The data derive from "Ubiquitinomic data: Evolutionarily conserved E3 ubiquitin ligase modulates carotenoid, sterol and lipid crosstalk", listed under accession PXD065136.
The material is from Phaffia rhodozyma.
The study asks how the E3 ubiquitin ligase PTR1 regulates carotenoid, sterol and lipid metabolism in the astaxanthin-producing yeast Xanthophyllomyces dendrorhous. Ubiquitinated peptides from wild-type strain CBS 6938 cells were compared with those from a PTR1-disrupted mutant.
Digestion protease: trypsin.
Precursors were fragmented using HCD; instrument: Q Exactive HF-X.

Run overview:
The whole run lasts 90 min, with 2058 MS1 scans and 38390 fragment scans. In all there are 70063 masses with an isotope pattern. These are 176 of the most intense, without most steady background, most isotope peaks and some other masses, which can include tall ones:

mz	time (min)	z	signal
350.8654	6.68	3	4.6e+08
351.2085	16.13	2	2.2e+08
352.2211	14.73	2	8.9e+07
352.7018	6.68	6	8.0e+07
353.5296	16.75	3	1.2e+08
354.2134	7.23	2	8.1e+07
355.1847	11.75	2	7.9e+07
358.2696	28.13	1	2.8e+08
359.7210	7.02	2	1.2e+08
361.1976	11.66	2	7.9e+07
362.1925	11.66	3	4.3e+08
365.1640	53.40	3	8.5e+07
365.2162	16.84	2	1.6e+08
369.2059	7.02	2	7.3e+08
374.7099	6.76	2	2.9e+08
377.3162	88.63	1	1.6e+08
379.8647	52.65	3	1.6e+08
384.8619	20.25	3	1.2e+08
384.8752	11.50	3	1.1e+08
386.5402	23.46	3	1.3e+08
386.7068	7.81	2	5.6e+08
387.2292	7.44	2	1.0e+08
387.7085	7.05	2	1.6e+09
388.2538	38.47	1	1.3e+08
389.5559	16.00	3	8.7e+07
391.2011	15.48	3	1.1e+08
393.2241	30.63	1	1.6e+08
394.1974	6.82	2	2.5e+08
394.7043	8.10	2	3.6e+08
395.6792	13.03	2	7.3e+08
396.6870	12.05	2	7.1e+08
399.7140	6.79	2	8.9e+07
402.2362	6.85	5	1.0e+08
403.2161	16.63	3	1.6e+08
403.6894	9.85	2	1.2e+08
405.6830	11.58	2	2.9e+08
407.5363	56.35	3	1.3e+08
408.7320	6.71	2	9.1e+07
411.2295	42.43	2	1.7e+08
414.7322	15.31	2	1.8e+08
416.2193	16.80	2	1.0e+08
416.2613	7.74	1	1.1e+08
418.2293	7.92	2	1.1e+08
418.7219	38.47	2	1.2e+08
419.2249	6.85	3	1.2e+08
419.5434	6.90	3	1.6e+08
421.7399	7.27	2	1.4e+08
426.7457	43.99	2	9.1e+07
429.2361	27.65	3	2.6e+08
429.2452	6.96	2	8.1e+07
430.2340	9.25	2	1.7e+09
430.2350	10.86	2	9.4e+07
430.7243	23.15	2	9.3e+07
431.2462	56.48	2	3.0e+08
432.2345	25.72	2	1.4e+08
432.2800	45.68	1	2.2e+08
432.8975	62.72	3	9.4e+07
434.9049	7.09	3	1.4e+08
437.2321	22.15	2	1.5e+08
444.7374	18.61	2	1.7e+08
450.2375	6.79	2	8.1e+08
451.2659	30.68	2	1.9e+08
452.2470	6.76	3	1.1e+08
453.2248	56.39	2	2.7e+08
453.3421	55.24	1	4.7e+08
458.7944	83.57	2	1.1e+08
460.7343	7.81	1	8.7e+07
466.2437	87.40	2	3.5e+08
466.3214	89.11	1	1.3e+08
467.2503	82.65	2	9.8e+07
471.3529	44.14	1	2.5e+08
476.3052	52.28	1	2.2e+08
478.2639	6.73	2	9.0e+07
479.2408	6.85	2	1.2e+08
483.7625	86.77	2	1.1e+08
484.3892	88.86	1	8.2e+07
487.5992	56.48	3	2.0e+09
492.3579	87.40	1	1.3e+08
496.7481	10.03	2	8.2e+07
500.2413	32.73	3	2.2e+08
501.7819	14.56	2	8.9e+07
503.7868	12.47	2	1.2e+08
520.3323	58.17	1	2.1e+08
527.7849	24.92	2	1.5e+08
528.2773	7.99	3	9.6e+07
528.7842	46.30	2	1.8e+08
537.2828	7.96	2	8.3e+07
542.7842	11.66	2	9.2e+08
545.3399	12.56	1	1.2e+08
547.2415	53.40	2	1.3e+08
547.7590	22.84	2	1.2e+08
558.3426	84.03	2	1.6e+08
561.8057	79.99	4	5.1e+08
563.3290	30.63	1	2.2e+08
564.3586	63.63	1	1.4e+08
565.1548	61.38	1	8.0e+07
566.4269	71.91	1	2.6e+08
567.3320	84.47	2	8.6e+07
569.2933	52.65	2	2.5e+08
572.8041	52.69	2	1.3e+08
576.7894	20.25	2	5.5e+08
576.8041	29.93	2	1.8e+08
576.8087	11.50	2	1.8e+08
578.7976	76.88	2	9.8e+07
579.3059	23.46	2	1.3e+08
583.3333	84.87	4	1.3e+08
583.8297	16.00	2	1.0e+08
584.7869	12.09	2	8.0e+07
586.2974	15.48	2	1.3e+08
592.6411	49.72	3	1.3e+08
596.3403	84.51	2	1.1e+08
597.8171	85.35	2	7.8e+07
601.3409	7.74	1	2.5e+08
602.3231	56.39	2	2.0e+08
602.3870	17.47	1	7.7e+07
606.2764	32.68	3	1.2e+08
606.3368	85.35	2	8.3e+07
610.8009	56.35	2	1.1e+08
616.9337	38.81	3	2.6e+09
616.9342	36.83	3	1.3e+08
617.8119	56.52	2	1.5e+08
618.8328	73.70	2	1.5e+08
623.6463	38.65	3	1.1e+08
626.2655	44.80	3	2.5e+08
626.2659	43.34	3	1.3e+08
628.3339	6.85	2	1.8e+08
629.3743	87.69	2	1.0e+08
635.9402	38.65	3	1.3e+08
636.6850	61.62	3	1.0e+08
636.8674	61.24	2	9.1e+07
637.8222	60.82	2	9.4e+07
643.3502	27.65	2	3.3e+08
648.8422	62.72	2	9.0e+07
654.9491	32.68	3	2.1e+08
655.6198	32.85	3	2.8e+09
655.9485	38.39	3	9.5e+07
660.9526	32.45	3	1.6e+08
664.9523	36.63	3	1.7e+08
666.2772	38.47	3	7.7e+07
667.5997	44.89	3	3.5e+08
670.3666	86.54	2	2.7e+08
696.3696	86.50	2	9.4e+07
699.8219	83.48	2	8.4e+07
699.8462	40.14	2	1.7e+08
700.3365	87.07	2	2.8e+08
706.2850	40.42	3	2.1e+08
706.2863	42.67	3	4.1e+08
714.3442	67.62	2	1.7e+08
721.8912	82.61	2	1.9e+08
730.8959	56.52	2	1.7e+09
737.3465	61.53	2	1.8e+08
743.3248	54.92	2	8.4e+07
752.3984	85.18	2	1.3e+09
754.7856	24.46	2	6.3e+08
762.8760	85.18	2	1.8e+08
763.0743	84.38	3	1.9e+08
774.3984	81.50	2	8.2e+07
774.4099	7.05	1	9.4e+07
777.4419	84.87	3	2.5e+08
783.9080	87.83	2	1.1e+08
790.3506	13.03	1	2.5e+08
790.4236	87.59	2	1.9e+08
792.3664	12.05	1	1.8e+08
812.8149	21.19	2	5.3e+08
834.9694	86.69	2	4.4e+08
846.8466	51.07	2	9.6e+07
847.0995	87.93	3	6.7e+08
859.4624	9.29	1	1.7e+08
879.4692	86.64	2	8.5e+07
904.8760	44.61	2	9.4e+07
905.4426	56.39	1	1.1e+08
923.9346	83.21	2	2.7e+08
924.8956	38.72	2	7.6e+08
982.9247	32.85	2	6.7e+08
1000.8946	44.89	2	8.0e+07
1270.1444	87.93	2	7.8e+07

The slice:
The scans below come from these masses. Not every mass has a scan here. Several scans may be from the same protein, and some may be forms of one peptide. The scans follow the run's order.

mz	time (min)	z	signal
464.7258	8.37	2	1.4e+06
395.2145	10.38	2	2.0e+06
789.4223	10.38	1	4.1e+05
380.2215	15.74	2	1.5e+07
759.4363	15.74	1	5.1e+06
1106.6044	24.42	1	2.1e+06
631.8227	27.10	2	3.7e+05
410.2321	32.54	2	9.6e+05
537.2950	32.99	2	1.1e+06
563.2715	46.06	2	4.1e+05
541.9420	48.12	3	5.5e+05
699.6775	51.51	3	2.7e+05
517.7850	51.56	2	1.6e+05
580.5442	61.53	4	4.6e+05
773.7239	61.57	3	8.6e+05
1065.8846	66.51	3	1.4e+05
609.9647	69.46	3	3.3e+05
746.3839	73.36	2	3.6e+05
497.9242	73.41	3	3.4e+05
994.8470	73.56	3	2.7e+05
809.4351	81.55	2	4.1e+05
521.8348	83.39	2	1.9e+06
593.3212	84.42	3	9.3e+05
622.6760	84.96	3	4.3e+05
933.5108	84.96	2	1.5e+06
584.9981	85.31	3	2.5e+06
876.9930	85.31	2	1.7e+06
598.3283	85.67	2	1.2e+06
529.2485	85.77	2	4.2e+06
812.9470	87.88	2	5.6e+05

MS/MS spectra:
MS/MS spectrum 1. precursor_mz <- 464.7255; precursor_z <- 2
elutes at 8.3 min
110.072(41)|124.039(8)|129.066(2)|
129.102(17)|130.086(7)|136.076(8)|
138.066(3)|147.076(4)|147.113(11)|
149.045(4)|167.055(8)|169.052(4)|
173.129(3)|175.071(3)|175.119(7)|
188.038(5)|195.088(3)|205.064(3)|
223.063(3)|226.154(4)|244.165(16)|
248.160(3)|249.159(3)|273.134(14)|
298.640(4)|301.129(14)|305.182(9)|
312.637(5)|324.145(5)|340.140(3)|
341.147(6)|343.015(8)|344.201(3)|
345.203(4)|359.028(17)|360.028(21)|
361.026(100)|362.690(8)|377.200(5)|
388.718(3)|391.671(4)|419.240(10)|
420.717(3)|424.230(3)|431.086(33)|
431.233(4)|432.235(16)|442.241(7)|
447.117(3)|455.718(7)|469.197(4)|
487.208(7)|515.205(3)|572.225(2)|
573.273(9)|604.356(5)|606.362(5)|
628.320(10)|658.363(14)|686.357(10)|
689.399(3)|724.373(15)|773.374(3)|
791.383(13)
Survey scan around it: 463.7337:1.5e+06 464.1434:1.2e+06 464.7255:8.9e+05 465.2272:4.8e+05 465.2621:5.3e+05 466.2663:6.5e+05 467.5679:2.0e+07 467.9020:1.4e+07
Best candidate: HYWHGTK
Estimated probability: 99%
Explained peaks:
mz,ion
110.072,imm H
129.102,y1-H2O
301.129,b2
273.134,a2
791.383,y6
147.113,y1
628.320,y5
305.182,y3
136.076,imm Y
487.208,b3
455.718,precursor-H2O 2+
442.241,y4
130.086,y1-NH3
341.147,b5 2+
312.637,b4 2+
469.197,b3-H2O
391.671,b6 2+
248.160,y2
773.374,y6-H2O
424.230,y4-H2O

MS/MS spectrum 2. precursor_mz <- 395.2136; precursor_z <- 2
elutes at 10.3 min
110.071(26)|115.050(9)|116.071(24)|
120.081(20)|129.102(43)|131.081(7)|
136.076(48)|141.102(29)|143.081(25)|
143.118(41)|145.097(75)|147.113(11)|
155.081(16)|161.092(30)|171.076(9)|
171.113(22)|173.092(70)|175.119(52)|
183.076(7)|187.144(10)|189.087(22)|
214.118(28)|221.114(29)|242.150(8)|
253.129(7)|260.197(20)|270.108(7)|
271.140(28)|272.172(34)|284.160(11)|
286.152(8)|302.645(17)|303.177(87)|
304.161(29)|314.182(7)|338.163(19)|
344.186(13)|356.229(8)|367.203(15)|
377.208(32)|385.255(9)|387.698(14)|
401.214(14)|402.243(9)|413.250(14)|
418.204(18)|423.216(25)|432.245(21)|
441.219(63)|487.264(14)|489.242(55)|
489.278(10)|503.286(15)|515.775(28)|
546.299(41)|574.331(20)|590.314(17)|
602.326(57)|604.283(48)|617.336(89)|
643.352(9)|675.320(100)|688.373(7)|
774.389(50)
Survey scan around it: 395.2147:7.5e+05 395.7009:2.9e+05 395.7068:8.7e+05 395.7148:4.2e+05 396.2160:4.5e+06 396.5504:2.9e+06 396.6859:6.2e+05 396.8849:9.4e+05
Best candidate: TAAGSGLGR
Estimated probability: 99%
Explained peaks:
mz,ion
617.336,y7
145.097,a2
173.092,b2
175.119,y1
546.299,y6
155.081,b2-H2O
489.278,y5
402.243,y4
688.373,y8

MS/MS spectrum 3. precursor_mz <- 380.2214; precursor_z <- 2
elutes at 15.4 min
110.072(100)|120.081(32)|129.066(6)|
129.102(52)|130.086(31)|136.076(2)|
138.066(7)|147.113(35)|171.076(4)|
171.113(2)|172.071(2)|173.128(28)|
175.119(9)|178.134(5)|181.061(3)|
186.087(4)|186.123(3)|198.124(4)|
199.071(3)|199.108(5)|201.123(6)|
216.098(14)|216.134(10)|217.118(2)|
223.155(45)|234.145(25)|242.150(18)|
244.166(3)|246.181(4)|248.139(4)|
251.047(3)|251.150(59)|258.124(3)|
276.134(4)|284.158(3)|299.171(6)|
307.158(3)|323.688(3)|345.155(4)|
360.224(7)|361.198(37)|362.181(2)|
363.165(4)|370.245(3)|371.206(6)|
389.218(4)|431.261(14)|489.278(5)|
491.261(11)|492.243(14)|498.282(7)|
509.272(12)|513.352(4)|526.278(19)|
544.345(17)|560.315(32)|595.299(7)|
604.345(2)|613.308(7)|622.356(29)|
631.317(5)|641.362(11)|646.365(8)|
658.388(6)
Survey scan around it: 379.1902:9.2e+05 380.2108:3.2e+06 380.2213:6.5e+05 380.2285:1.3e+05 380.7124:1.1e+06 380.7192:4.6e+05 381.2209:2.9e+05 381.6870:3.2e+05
Best candidate: TNLANVK
Estimated probability: 99%
Explained peaks:
mz,ion
129.102,y1-H2O
147.113,y1
130.086,y1-NH3
544.345,y5
431.261,y4
216.098,b2
641.362,y6-NH3
216.134,y4 2+
360.224,y3
658.388,y6
246.181,y2
199.071,b2-NH3

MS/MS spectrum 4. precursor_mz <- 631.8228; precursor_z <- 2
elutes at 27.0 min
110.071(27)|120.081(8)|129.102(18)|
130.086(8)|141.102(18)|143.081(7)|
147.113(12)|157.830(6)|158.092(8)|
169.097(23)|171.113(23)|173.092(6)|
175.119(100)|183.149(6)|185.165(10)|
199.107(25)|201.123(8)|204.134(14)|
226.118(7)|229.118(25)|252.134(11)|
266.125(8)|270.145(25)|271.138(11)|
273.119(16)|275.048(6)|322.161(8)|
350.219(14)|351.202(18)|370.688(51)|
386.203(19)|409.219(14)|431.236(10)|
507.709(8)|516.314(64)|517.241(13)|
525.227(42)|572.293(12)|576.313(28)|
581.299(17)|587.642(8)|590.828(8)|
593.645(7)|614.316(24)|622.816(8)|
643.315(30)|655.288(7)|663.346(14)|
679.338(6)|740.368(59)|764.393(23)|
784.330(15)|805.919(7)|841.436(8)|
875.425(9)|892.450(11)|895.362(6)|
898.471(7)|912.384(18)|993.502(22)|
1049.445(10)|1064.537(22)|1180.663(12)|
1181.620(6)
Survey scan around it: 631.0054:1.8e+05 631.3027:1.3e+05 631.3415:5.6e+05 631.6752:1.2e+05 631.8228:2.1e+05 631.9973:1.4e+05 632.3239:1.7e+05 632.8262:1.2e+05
Best candidate: TPATQTSPQFGK
Estimated probability: 99%
Explained peaks:
mz,ion
576.313,y5
199.107,b2
270.145,b3
764.393,y7
171.113,a2
993.502,y9
1064.537,y10
351.202,y3
129.102,y1-H2O
581.299,y11 2+
204.134,y2
663.346,y6
572.293,y11-H2O 2+
147.113,y1
892.450,y8
252.134,b3-H2O
875.425,y8-NH3
130.086,y1-NH3
622.816,precursor-H2O 2+
120.081,imm F

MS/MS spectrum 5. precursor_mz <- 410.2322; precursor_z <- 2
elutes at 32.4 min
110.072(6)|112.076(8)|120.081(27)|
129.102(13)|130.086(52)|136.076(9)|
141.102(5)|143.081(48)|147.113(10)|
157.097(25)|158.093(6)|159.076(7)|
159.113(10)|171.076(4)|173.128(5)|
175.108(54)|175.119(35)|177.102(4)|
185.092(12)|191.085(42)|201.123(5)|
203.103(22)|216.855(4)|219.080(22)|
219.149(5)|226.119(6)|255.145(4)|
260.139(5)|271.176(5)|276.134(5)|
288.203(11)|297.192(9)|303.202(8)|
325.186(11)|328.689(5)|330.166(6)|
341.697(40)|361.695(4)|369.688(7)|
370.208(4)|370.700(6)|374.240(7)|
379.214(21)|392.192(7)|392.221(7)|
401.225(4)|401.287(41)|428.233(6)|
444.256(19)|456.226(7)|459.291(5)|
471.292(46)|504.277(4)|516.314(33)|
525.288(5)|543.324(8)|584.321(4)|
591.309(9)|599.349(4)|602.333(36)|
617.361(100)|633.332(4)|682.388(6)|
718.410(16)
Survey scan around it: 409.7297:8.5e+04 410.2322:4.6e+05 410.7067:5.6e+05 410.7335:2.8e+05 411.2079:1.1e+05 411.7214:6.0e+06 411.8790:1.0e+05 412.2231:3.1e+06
Best candidate: TTTDLLR
Estimated probability: 99%
Explained peaks:
mz,ion
617.361,y5
175.108,a2
401.287,y3
175.119,y1
516.314,y4
203.103,b2
718.410,y6
185.092,b2-H2O
288.203,y2
330.166,internal TDL
158.093,y1-NH3
271.176,y2-NH3
599.349,y5-H2O
401.225,precursor-H2O 2+
Probable co-eluting peptide: SMMPAGVK, charge 2, m/z 410.71; its peaks: y1 147.113, b2 219.080, y3 303.202, y4 374.240, y5 471.292, y6 602.333

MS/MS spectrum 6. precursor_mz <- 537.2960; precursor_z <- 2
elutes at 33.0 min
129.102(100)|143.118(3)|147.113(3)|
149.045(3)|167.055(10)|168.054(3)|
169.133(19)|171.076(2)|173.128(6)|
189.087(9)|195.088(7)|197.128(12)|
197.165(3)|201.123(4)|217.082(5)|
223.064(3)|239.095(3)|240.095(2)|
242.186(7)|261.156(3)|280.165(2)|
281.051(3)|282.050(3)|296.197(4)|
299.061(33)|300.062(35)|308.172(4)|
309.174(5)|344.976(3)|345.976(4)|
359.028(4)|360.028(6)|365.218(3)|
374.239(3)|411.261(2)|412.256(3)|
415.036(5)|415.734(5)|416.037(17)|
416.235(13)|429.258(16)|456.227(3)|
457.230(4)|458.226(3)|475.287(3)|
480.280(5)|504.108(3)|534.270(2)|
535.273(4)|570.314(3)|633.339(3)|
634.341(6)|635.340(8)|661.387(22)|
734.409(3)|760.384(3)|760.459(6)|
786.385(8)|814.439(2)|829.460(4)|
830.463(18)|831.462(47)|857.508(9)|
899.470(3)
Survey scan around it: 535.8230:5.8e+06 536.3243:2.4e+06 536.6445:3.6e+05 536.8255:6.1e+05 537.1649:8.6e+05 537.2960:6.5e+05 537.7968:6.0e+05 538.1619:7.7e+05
Best candidate: SEPVSVTGAVK
Estimated probability: 90%
Explained peaks:
mz,ion
129.102,y1-H2O
661.387,y7
429.258,y9 2+
189.087,a2
857.508,y9
760.459,y8
217.082,b2
147.113,y1
475.287,y5
374.239,y4

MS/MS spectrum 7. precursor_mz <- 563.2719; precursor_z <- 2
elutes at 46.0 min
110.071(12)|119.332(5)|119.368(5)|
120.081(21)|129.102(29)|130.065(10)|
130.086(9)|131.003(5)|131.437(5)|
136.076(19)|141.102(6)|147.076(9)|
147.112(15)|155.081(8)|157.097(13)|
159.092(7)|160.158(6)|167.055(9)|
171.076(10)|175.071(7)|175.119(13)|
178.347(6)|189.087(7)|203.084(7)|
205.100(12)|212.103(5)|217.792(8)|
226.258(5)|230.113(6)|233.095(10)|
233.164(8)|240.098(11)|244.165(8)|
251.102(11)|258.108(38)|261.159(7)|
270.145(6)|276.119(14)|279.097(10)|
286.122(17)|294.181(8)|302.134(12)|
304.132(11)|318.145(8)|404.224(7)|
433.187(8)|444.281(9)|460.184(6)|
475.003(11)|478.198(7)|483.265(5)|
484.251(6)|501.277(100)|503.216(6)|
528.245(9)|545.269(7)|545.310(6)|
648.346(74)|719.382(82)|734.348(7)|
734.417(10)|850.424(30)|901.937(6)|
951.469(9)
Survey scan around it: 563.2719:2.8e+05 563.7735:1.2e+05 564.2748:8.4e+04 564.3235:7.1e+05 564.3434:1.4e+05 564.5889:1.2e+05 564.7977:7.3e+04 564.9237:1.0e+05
Best candidate: SSTMAFPTAGR
Estimated probability: 99%
Explained peaks:
mz,ion
501.277,y5
719.382,y7
648.346,y6
258.108,b3-H2O
850.424,y8
120.081,imm F
286.122,internal TMA-H2O
276.119,b3
175.119,y1
205.100,internal TM-CO
304.132,internal TMA
171.076,internal ST-H2O
233.095,internal TM
951.469,y9
147.076,a2
404.224,y4
478.198,b5
175.071,b2
189.087,internal ST
203.084,internal MA
460.184,b5-H2O
270.145,internal PTA
230.113,internal TAG
484.251,y5-NH3
483.265,y5-H2O
212.103,internal TAG-H2O

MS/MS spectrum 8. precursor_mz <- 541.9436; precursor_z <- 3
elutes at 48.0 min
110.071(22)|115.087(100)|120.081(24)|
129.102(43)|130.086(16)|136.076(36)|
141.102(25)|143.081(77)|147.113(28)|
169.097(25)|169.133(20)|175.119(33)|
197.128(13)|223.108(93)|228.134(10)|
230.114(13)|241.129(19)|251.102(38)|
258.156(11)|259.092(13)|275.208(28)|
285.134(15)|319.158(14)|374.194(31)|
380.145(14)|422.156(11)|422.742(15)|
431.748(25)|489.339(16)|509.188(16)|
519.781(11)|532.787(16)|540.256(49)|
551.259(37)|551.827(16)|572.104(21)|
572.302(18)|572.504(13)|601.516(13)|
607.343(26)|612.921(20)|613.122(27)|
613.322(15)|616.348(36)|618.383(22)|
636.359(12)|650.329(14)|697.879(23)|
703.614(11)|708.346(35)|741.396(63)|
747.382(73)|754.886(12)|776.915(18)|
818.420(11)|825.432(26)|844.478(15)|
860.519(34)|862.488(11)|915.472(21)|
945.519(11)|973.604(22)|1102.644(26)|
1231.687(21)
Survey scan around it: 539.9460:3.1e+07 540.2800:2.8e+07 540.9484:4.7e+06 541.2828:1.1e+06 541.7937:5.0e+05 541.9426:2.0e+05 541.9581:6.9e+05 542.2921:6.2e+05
Best candidate: HFSPAPAPAPVSGMTR selected as M+1
Estimated probability: 99%
Explained peaks:
mz,ion
747.382,y7
540.256,b5
551.259,y5
708.346,b7
175.119,y1
374.194,y7 2+
120.081,imm F
110.071,imm H
915.472,y9
285.134,b2
319.158,b6 2+
650.329,y6
258.156,y2-H2O
818.420,y8

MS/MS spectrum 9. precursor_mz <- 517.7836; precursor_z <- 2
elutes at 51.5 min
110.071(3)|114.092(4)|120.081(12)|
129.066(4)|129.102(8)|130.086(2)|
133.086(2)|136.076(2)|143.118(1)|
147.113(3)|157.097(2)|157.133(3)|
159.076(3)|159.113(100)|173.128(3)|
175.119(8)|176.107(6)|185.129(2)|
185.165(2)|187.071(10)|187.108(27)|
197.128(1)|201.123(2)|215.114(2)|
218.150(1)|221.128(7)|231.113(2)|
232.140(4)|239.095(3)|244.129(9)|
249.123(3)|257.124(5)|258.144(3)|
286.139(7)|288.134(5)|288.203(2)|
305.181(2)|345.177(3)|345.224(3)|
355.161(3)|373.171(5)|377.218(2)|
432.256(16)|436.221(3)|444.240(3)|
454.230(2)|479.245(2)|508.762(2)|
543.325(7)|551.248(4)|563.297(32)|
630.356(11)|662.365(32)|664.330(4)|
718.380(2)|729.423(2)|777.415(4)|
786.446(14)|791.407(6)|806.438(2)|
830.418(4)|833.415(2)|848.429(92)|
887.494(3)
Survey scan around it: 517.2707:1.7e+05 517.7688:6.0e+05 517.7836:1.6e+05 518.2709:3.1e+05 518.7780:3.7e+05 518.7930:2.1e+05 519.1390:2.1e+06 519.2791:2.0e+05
Best candidate: FTGVSPSALR
Estimated probability: 90%
Explained peaks:
mz,ion
786.446,y8
120.081,imm F
630.356,y6
175.119,y1
221.128,a2
543.325,y5
288.134,b3-H2O
249.123,b2
887.494,y9
231.113,b2-H2O
288.203,y2
729.423,y7
Probable co-eluting peptide: SVGEVMSIGR, charge 2, m/z 517.77; its peaks: b2 187.108, y2 232.140, b3 244.129, y3 345.224, b4 373.171, y4 432.256, y5 563.297, y6 662.365, y7 791.407, y8 848.429

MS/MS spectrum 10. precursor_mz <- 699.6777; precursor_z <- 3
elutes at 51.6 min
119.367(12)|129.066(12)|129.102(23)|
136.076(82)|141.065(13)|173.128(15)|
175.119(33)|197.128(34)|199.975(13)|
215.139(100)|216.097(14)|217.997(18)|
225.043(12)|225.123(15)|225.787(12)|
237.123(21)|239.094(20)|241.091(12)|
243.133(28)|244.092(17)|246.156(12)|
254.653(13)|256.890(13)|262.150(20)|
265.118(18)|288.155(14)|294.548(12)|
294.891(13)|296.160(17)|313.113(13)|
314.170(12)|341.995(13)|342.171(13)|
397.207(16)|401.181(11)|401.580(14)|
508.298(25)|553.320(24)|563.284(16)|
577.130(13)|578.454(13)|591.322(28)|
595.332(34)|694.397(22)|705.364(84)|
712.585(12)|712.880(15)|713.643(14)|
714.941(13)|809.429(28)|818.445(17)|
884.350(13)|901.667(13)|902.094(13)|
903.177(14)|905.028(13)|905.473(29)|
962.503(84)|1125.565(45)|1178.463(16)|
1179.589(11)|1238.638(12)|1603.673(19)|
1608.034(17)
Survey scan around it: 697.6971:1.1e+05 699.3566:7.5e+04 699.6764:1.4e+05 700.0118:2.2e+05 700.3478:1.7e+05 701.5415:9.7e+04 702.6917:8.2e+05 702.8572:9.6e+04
Best candidate: EIATNNESLYGSINSK[GG]SR
Estimated probability: 99%
Explained peaks:
mz,ion
215.139,a2
962.503,y8
705.364,y5
136.076,imm Y
1125.565,y9
175.119,y1
905.473,y7
243.133,b2
591.322,y4
262.150,y2
296.160,y4 2+
244.092,internal NE
818.445,y6
563.284,y9 2+
397.207,b4-H2O
225.123,b2-H2O
216.097,internal TN
1238.638,y10
314.170,b3

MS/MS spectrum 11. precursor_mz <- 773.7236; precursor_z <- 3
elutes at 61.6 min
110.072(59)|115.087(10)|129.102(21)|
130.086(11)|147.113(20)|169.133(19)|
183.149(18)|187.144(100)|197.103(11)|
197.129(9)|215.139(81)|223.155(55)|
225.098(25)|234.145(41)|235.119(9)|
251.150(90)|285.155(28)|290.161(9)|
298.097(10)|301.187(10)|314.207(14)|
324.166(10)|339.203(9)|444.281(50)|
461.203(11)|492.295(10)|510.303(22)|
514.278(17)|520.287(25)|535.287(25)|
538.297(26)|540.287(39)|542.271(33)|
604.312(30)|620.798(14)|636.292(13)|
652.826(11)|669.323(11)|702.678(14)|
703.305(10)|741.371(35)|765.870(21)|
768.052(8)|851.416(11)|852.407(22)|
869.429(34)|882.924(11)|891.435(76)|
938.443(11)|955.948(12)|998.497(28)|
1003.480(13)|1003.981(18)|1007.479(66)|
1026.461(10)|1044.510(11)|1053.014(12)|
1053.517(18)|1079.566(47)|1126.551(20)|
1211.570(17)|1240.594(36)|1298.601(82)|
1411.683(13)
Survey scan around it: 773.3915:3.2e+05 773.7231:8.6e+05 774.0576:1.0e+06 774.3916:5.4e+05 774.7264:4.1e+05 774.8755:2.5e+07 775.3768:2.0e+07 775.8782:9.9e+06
Best candidate: TLVSHPTFDQNPIQHC[Carbamidomethyl]PLSK
Estimated probability: 99%
Explained peaks:
mz,ion
187.144,a2
215.139,b2
891.435,y15 2+
110.072,imm H
444.281,y4
1079.566,y9
234.145,y2
540.287,y9 2+
1240.594,b11
741.371,y6
869.429,y7
604.312,y5
998.497,b9
538.297,b5
520.287,b5-H2O
225.098,internal SH
510.303,a5
852.407,y7-NH3
129.102,y1-H2O
147.113,y1
1126.551,b10
1053.517,y18 2+ iso1
1003.981,y17 2+ iso1
620.798,b11 2+
314.207,b3
636.292,internal PIQHC[Carbamidomethyl]
1003.480,y17 2+
1053.014,y18 2+
461.203,internal PTFD
197.103,internal SH-CO
130.086,y1-NH3
851.416,y7-H2O
1044.510,y18-NH3 2+
669.323,b12 2+
652.826,y11-NH3 2+
938.443,b16 2+
882.924,y15-NH3 2+
703.305,internal PTFDQN
324.166,internal VSH
298.097,internal HC[Carbamidomethyl]
197.129,b2-H2O
235.119,internal HP
339.203,internal PIQ
768.052,precursor-NH3 3+

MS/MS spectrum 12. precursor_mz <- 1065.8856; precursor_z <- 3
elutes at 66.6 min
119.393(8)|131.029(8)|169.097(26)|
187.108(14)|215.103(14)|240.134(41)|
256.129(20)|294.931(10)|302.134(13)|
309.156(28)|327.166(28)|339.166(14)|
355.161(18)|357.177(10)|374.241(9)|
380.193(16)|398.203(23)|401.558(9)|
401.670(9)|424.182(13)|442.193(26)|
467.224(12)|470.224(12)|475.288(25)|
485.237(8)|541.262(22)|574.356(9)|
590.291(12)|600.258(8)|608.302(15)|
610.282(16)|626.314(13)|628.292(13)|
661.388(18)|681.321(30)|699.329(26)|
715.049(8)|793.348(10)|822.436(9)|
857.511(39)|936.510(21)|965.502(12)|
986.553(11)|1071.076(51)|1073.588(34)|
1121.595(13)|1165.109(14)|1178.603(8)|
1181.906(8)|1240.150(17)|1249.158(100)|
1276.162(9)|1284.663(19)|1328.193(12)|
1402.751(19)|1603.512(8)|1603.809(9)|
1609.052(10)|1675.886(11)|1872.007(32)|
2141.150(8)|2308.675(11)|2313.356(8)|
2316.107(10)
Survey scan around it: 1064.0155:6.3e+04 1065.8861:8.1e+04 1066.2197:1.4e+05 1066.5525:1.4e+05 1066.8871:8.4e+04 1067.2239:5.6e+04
Compared with scan 6, this peptide measures about 2122.06 Da heavier. Shared peaks include scan 6's y4, y5, y7 and y9.
Best candidate: DVSPAASAPASTPATPVSSVSK[GG]SEPVSVTGAVK
Estimated probability: 99%
Explained peaks:
mz,ion
1249.158,y25 2+
1071.076,y21 2+
240.134,internal PAA
857.511,y9
1073.588,y11
1872.007,y18
681.321,b8-H2O
327.166,internal SPAA
169.097,internal PA
699.329,b8
475.288,y5
398.203,internal PAASA
541.262,b6
936.510,y18 2+
256.129,internal SPA
1402.751,y13
661.388,y7
1240.150,y25-H2O 2+
610.282,b7-H2O
215.103,b2
187.108,a2
1165.109,y23 2+
628.292,b7
1121.595,y22 2+
302.134,b3
965.502,y30 3+
470.224,b5
1328.193,y27 2+
1675.886,y16
986.553,y10
357.177,internal PAST
374.241,y4
574.356,y6
1276.162,y26-NH3 2+
2141.150,y21

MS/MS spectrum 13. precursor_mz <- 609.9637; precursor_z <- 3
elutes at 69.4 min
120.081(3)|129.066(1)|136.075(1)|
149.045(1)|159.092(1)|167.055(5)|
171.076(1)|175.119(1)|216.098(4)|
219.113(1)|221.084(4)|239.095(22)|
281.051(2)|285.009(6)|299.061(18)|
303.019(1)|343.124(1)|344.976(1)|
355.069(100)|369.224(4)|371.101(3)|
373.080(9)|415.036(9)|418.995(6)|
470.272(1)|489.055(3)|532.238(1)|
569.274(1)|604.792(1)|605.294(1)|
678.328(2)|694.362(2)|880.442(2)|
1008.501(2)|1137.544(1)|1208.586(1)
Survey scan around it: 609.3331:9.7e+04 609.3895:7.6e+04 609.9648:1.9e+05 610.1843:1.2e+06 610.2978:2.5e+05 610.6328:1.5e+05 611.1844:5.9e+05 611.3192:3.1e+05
Best candidate: TNSGIFAEGAWSHTPPR
Estimated probability: 90%
Explained peaks:
mz,ion
369.224,y3
216.098,b2
120.081,imm F
678.328,y12 2+
1008.501,y9
694.362,y6
880.442,y7
470.272,y4
343.124,b4-NH3
1137.544,y10
175.119,y1
1208.586,y11
569.274,y10 2+
159.092,imm W
605.294,y11 2+ iso1
604.792,y11 2+

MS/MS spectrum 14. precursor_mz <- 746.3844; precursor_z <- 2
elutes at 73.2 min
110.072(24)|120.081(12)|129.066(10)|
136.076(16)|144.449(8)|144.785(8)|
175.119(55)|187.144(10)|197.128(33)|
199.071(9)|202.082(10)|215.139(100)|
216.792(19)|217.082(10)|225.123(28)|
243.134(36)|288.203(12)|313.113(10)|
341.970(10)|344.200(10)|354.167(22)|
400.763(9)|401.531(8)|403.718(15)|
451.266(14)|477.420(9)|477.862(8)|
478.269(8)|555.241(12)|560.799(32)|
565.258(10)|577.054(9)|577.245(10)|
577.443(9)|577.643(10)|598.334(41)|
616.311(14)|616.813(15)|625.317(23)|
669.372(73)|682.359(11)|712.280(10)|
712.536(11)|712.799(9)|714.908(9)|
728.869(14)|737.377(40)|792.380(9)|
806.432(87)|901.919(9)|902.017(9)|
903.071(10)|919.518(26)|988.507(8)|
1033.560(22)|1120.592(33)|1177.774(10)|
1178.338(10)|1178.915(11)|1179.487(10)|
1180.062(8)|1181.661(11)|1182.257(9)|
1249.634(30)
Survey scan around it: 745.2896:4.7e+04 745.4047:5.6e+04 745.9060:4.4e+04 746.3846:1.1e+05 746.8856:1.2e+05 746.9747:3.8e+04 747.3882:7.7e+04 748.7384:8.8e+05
Best candidate: EIESNLHAFYIR
Estimated probability: 99%
Explained peaks:
mz,ion
215.139,a2
806.432,y6
669.372,y5
175.119,y1
598.334,y4
737.377,precursor-H2O 2+
243.134,b2
1120.592,y9
560.799,y9 2+
1249.634,y10
225.123,b2-H2O
919.518,y7
110.072,imm H
625.317,y10 2+
1033.560,y8
354.167,b3-H2O
136.076,imm Y
616.813,y10-NH3 2+
403.718,y6 2+
451.266,y3
616.311,y10-H2O 2+
288.203,y2
120.081,imm F
555.241,b5-H2O
217.082,internal ES
202.082,internal SN
199.071,internal ES-H2O

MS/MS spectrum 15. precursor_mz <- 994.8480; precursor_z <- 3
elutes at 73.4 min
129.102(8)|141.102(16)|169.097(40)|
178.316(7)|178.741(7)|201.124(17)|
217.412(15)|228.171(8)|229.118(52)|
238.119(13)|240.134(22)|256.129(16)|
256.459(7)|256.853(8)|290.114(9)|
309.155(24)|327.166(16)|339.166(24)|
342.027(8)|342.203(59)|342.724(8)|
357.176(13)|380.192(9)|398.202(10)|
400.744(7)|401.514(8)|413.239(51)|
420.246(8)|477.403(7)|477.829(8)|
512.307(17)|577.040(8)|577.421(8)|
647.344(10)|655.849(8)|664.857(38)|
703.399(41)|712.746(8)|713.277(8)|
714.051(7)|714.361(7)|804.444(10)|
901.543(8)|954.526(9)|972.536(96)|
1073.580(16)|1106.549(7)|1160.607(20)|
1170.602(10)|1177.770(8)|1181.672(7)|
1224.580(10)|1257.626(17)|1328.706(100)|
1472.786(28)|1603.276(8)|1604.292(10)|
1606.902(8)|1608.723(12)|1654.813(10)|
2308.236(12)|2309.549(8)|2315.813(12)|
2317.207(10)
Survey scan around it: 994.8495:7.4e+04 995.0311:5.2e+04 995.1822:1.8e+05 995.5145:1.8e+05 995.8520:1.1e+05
Best candidate: DLLAVDSK[GG]DVSPAASAPASTPATPVSSVSK
Estimated probability: 90%
Explained peaks:
mz,ion
1328.706,y14
972.536,y10
342.203,b3
229.118,b2
413.239,b4
703.399,y7
169.097,internal PA
664.857,y14 2+
240.134,internal PAA
1160.607,y12
201.124,a2
1257.626,b11
512.307,b5
256.129,internal SPA
141.102,internal PA-CO
1073.580,y11
327.166,internal SPAA
238.119,internal SPA-H2O
357.176,internal PAST
1654.813,b16
398.202,internal PAASA
804.444,y8
1170.602,b10
954.526,y10-H2O
129.102,y1-H2O
655.849,y14-H2O 2+
420.246,y4
714.361,b7

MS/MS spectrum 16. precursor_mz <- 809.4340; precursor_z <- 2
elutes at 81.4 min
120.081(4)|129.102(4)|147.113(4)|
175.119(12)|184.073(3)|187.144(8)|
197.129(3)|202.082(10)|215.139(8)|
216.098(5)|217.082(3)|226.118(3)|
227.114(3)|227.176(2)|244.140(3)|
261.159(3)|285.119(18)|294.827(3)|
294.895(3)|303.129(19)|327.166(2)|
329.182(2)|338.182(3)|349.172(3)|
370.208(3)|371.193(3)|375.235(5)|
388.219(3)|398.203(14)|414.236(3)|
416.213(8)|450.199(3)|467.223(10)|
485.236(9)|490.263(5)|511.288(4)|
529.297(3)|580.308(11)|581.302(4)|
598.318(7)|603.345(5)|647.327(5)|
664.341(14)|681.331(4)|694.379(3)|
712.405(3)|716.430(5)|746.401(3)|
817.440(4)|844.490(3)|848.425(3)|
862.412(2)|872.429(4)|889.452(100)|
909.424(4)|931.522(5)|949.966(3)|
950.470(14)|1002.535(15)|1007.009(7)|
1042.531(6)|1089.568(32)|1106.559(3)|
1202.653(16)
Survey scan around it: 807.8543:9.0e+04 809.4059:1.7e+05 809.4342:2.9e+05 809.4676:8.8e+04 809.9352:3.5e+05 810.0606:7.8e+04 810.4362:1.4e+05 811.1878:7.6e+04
Best candidate: SNTLLSLPQPTQYR
Estimated probability: 99%
Explained peaks:
mz,ion
889.452,y7
1089.568,y9
303.129,b3
285.119,b3-H2O
1202.653,y10
1002.535,y8
398.203,b4-H2O
664.341,y5
175.119,y1
202.082,b2
215.139,internal TL
187.144,internal TL-CO
416.213,b4
598.318,b6-H2O
216.098,internal NT
872.429,y7-NH3
511.288,b5-H2O
388.219,a4
184.073,b2-H2O
226.118,internal PQ
529.297,b5
338.182,y2
197.129,internal TL-H2O
329.182,internal NTL
227.176,internal LL
327.166,internal QPT

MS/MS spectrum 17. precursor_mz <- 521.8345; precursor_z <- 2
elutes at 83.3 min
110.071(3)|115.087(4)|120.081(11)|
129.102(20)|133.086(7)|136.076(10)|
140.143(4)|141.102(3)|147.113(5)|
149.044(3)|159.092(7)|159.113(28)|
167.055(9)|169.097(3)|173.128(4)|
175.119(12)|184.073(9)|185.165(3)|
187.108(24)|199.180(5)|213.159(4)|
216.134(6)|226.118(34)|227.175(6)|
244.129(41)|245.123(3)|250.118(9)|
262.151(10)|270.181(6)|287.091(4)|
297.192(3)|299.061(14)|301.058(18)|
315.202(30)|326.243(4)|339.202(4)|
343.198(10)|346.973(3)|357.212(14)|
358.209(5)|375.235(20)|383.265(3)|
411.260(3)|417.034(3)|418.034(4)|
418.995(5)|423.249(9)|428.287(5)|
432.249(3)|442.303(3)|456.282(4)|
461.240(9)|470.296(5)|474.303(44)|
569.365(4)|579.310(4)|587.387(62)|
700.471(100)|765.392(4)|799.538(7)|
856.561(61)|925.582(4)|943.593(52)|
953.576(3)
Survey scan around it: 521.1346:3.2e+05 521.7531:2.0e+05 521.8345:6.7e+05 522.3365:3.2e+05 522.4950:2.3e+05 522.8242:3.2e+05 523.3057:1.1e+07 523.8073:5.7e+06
Best candidate: VSGVLLVLSR
Estimated probability: 99%
Explained peaks:
mz,ion
700.471,y6
587.387,y5
856.561,y8
943.593,y9
474.303,y4
244.129,b3
226.118,b3-H2O
315.202,a4
159.113,a2
187.108,b2
375.235,y3
357.212,internal SGVL
175.119,y1
343.198,b4
262.151,y2
799.538,y7
270.181,internal GVL
216.134,a3
227.175,internal LL
199.180,internal LL-CO
358.209,y3-NH3
428.287,a5
569.365,b6
213.159,internal VL
326.243,internal VLL
925.582,y9-H2O
456.282,b5
169.097,b2-H2O
185.165,internal VL-CO
245.123,y2-NH3
383.265,internal GVLL

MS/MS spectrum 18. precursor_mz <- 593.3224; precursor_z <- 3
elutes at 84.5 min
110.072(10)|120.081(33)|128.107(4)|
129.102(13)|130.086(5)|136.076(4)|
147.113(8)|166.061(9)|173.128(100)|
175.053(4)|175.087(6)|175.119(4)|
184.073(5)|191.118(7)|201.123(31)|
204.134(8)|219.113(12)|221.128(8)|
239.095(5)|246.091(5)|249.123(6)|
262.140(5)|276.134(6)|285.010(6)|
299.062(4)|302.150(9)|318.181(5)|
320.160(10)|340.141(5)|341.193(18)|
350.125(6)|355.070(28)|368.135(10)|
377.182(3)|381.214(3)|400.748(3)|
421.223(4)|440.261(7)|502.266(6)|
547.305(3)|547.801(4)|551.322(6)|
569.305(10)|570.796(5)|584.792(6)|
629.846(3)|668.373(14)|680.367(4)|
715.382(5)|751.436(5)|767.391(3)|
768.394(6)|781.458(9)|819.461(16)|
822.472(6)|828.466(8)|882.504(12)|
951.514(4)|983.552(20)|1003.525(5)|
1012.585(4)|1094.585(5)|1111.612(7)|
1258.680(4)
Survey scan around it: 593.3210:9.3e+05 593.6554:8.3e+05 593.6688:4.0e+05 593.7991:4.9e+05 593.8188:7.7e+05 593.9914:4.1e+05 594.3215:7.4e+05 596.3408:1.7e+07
Best candidate: TVFATFQTTLVEVHGK
Estimated probability: 99%
Explained peaks:
mz,ion
173.128,a2
120.081,imm F
201.123,b2
983.552,y9
341.193,y3
668.373,y6
129.102,y1-H2O
219.113,internal FA
882.504,y8
110.072,imm H
569.305,y5
320.160,internal FAT
302.150,internal FAT-H2O
781.458,y7
147.113,y1
204.134,y2
221.128,internal TF-CO
1111.612,y10
191.118,internal FA-CO
440.261,y4
276.134,internal FQ
502.266,b5-H2O
249.123,internal TF
318.181,internal VFA
1094.585,y10-NH3
130.086,y1-NH3
1258.680,y11
547.801,y10-NH3 2+
680.367,y12 2+
377.182,internal TFQ
547.305,y10-H2O 2+
629.846,y11 2+

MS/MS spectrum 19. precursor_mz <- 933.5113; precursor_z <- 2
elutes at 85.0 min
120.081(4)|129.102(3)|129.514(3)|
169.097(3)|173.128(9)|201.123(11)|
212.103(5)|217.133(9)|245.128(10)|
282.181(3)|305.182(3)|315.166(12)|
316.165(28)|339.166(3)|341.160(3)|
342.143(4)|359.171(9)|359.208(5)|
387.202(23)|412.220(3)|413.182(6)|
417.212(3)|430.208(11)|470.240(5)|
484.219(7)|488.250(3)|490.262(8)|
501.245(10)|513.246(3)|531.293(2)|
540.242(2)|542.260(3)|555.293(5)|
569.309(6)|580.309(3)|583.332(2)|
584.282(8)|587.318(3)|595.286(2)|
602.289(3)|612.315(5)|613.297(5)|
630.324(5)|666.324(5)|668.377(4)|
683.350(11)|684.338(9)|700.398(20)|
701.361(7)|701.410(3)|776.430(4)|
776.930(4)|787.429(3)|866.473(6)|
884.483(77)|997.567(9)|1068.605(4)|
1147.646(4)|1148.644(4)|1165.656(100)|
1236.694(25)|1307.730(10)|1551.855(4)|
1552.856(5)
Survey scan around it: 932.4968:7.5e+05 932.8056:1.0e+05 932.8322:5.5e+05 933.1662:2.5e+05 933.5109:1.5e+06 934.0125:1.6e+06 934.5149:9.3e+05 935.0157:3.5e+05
Best candidate: TVNPFAAPAIPSPLGQGTK
Estimated probability: 99%
Explained peaks:
mz,ion
1165.656,y12
884.483,y9
316.165,internal PFA
1236.694,y13
387.202,internal PFAA
700.398,y7
315.166,b3
201.123,b2
430.208,internal NPFA
683.350,b7-H2O
1307.730,y14
245.128,internal PF
173.128,a2
359.171,internal NPF
217.133,internal PF-CO
684.338,b7-NH3
997.567,y10
490.262,y5
701.361,b7
866.473,y9-H2O
612.315,b6-H2O
212.103,internal NP
613.297,b6-NH3
630.324,b6
1552.856,y16 iso1
555.293,internal PFAAPA
120.081,imm F
1148.644,y12-H2O iso1
1551.855,y16
1068.605,y11
776.930,y16 2+ iso1
1147.646,y12-H2O
776.430,y16 2+
787.429,y8
169.097,internal AP
580.309,internal PSPLGQ
305.182,y3
282.181,internal PAI
412.220,b4
542.260,b5-NH3
129.102,y1-H2O
583.332,y12 2+

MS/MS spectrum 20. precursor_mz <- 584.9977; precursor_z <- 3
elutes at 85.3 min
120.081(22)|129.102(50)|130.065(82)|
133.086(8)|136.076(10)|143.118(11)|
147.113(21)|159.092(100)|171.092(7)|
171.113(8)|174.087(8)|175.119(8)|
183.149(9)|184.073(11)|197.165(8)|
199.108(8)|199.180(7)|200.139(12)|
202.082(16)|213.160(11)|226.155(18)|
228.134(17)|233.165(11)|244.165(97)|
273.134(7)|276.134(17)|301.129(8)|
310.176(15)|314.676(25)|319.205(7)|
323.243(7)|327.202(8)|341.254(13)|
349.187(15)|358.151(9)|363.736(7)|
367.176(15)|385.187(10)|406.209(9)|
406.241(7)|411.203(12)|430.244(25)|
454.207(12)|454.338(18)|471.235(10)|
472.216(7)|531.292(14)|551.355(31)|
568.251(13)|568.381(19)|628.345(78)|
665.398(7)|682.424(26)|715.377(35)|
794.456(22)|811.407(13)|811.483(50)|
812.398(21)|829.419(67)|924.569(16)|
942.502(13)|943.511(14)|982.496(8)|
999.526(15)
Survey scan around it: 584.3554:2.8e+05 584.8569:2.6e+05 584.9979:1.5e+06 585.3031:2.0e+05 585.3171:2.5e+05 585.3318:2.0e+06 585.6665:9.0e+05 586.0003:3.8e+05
Best candidate: KLVLNWGLNSPTWPK
Estimated probability: 99%
Explained peaks:
mz,ion
159.092,imm W
244.165,y2
628.345,y5
829.419,y7
811.483,b7
129.102,y1-H2O
715.377,y6
551.355,b5-NH3
430.244,y3
314.676,y5 2+
794.456,b7-NH3
147.113,y1
812.398,y7-NH3
568.381,b5
226.155,y2-H2O
454.338,b4
228.134,internal LN
202.082,internal NS
924.569,b8
999.526,y9
367.176,internal PTW-H2O
349.187,y6-H2O 2+
531.292,y4
943.511,y8 iso1
942.502,y8
811.407,y7-H2O
341.254,b3
200.139,internal LN-CO
213.160,internal LV
184.073,internal NS-H2O
143.118,internal GL-CO
385.187,internal PTW
471.235,internal LNWG
358.151,internal NWG
406.209,y7-H2O 2+
171.113,internal GL
174.087,internal NS-CO
982.496,y9-NH3
301.129,internal NW
327.202,internal VLN
199.108,internal PT
406.241,b7 2+
323.243,b3-H2O
273.134,internal NW-CO
472.216,internal SPTW

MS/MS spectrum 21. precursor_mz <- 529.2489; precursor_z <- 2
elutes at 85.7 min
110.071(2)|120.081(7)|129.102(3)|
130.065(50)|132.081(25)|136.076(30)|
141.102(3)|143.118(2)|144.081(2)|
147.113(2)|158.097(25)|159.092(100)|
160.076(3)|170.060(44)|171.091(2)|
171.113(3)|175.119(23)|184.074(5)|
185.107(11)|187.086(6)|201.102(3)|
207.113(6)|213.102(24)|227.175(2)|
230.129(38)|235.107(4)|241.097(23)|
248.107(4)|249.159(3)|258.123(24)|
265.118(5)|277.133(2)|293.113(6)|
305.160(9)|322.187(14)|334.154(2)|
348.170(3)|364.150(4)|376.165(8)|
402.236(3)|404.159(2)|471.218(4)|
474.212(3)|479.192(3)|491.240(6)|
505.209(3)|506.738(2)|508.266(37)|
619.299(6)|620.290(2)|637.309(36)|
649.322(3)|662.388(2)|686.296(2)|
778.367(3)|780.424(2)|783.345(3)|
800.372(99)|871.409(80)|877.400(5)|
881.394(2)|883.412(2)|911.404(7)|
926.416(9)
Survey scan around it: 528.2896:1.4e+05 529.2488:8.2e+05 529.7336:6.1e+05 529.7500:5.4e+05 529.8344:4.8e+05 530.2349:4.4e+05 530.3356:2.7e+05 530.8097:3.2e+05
Best candidate: WAYEWFR
Estimated probability: 99%
Explained peaks:
mz,ion
159.092,imm W
800.372,y5
871.409,y6
230.129,a2
508.266,y3
637.309,y4
136.076,imm Y
258.123,b2
175.119,y1
322.187,y2
305.160,y2-NH3
120.081,imm F
491.240,y3-NH3
293.113,internal YE
619.299,y4-H2O
207.113,internal AY-CO
265.118,internal YE-CO
235.107,internal AY
364.150,internal AYE
479.192,internal YEW
783.345,y5-NH3
334.154,internal WF

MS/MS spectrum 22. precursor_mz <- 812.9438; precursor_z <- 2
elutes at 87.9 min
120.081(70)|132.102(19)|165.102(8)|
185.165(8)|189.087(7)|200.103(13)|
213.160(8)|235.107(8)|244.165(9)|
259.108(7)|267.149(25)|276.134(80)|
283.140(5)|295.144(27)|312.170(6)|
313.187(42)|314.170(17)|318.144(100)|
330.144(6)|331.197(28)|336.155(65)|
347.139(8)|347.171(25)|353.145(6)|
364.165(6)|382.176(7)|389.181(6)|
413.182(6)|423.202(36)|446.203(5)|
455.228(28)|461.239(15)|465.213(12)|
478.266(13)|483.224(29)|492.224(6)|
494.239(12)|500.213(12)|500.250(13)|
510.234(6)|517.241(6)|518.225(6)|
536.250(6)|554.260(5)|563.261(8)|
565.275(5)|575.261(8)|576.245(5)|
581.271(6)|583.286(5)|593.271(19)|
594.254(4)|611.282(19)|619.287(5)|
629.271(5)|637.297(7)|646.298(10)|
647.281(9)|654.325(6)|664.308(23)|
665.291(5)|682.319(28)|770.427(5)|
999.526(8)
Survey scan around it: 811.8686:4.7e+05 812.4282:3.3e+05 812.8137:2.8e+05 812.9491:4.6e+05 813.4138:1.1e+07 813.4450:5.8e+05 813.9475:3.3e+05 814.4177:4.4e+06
Against scan 20, this peptide measures about 128.10 Da lighter. Recurring here: scan 20's y2 and y9. Moved by the same mass: scan 20's b3 to 213.160 (b2 here).
Best candidate: LVLNWGLNSPTWPK
Estimated probability: 60%
Alternative assignments: other (confidence 40%)
Explained peaks:
mz,ion
244.165,y2
999.526,y9
213.160,b2
185.165,a2

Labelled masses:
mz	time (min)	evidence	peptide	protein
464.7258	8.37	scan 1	HYWHGTK	Mitochondrial proton/calcium exchanger protein (A0A0F7SFT0)
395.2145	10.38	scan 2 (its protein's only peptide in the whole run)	TAAGSGLGR	RNA helicase (A0A0F7SQ83) (rests on one peptide)
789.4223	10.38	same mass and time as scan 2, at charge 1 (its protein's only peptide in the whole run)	TAAGSGLGR	RNA helicase (A0A0F7SQ83) (rests on one peptide)
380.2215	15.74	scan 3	TNLANVK	Uncharacterized conserved protein (A0A0F7SSL6)
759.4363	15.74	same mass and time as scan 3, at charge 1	TNLANVK	Uncharacterized conserved protein (A0A0F7SSL6)
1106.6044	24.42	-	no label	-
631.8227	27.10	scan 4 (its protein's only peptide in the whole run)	TPATQTSPQFGK	DNA-binding proteins Bright/BRCAA1/RBP1 and related proteins containing BRIGHT domain (A0A0F7SNF1) (rests on one peptide)
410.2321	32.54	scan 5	TTTDLLR	Mitochondrial proton/calcium exchanger protein (A0A0F7SFT0)
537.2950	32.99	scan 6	SEPVSVTGAVK	Uncharacterized conserved protein (A0A0F7SSL6)
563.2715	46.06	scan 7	SSTMAFPTAGR	Uncharacterized protein (A0A0F7SF53)
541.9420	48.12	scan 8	HFSPAPAPAPVSGMTR selected as M+1	Uncharacterized protein (A0A0F7SF53)
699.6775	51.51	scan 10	EIATNNESLYGSINSK[GG]SR	Uncharacterized protein (A0A0F7SF53)
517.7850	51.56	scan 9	FTGVSPSALR	Mitochondrial proton/calcium exchanger protein (A0A0F7SFT0)
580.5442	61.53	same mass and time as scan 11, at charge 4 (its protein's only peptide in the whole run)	TLVSHPTFDQNPIQHC[Carbamidomethyl]PLSK	Trna-guanine transglycosylase (A0A0F7SR05) (rests on one peptide)
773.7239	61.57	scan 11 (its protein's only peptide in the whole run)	TLVSHPTFDQNPIQHC[Carbamidomethyl]PLSK	Trna-guanine transglycosylase (A0A0F7SR05) (rests on one peptide)
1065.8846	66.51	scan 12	DVSPAASAPASTPATPVSSVSK[GG]SEPVSVTGAVK	Uncharacterized conserved protein (A0A0F7SSL6)
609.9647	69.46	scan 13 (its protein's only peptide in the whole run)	TNSGIFAEGAWSHTPPR	Uncharacterized protein (A0A0F7SJJ2) (rests on one peptide)
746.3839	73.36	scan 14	EIESNLHAFYIR	Uncharacterized conserved protein (A0A0F7SSL6)
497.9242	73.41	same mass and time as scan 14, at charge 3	EIESNLHAFYIR	Uncharacterized conserved protein (A0A0F7SSL6)
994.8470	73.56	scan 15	DLLAVDSK[GG]DVSPAASAPASTPATPVSSVSK	Uncharacterized conserved protein (A0A0F7SSL6)
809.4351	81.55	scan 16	SNTLLSLPQPTQYR	Uncharacterized protein (A0A0F7SF53)
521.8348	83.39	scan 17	VSGVLLVLSR	Mitochondrial proton/calcium exchanger protein (A0A0F7SFT0)
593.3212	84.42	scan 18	TVFATFQTTLVEVHGK	Uncharacterized conserved protein (A0A0F7SSL6)
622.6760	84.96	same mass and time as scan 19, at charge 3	TVNPFAAPAIPSPLGQGTK	Uncharacterized protein (A0A0F7SF53)
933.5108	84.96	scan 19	TVNPFAAPAIPSPLGQGTK	Uncharacterized protein (A0A0F7SF53)
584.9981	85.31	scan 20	KLVLNWGLNSPTWPK	Uncharacterized conserved protein (A0A0F7SSL6)
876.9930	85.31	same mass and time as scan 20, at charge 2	KLVLNWGLNSPTWPK	Uncharacterized conserved protein (A0A0F7SSL6)
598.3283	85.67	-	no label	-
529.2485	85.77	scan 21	WAYEWFR	Uncharacterized conserved protein (A0A0F7SSL6)
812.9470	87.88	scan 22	LVLNWGLNSPTWPK (uncertain)	Uncharacterized conserved protein (A0A0F7SSL6), if the peptide is right

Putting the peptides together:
- Scans 1, 5, 9 and 17: 4 peptides of Mitochondrial proton/calcium exchanger protein (A0A0F7SFT0, Phaffia rhodozyma). These scans cover residues 127-133, 166-172, 348-357 and 372-381 of its 689 residues.
- Scans 3, 6, 12, 14, 15, 18, 20 and 21: 8 peptides of Uncharacterized conserved protein (A0A0F7SSL6, Phaffia rhodozyma). These scans cover residues 24-37, 139-195, 262-276 and 309-320 of its 410 residues. Scan 22 may belong here too.
- Scans 7, 8, 10, 16 and 19: 5 peptides of Uncharacterized protein (A0A0F7SF53, Phaffia rhodozyma). These scans cover residues 203-229, 235-252, 280-293 and 671-689 of its 1421 residues.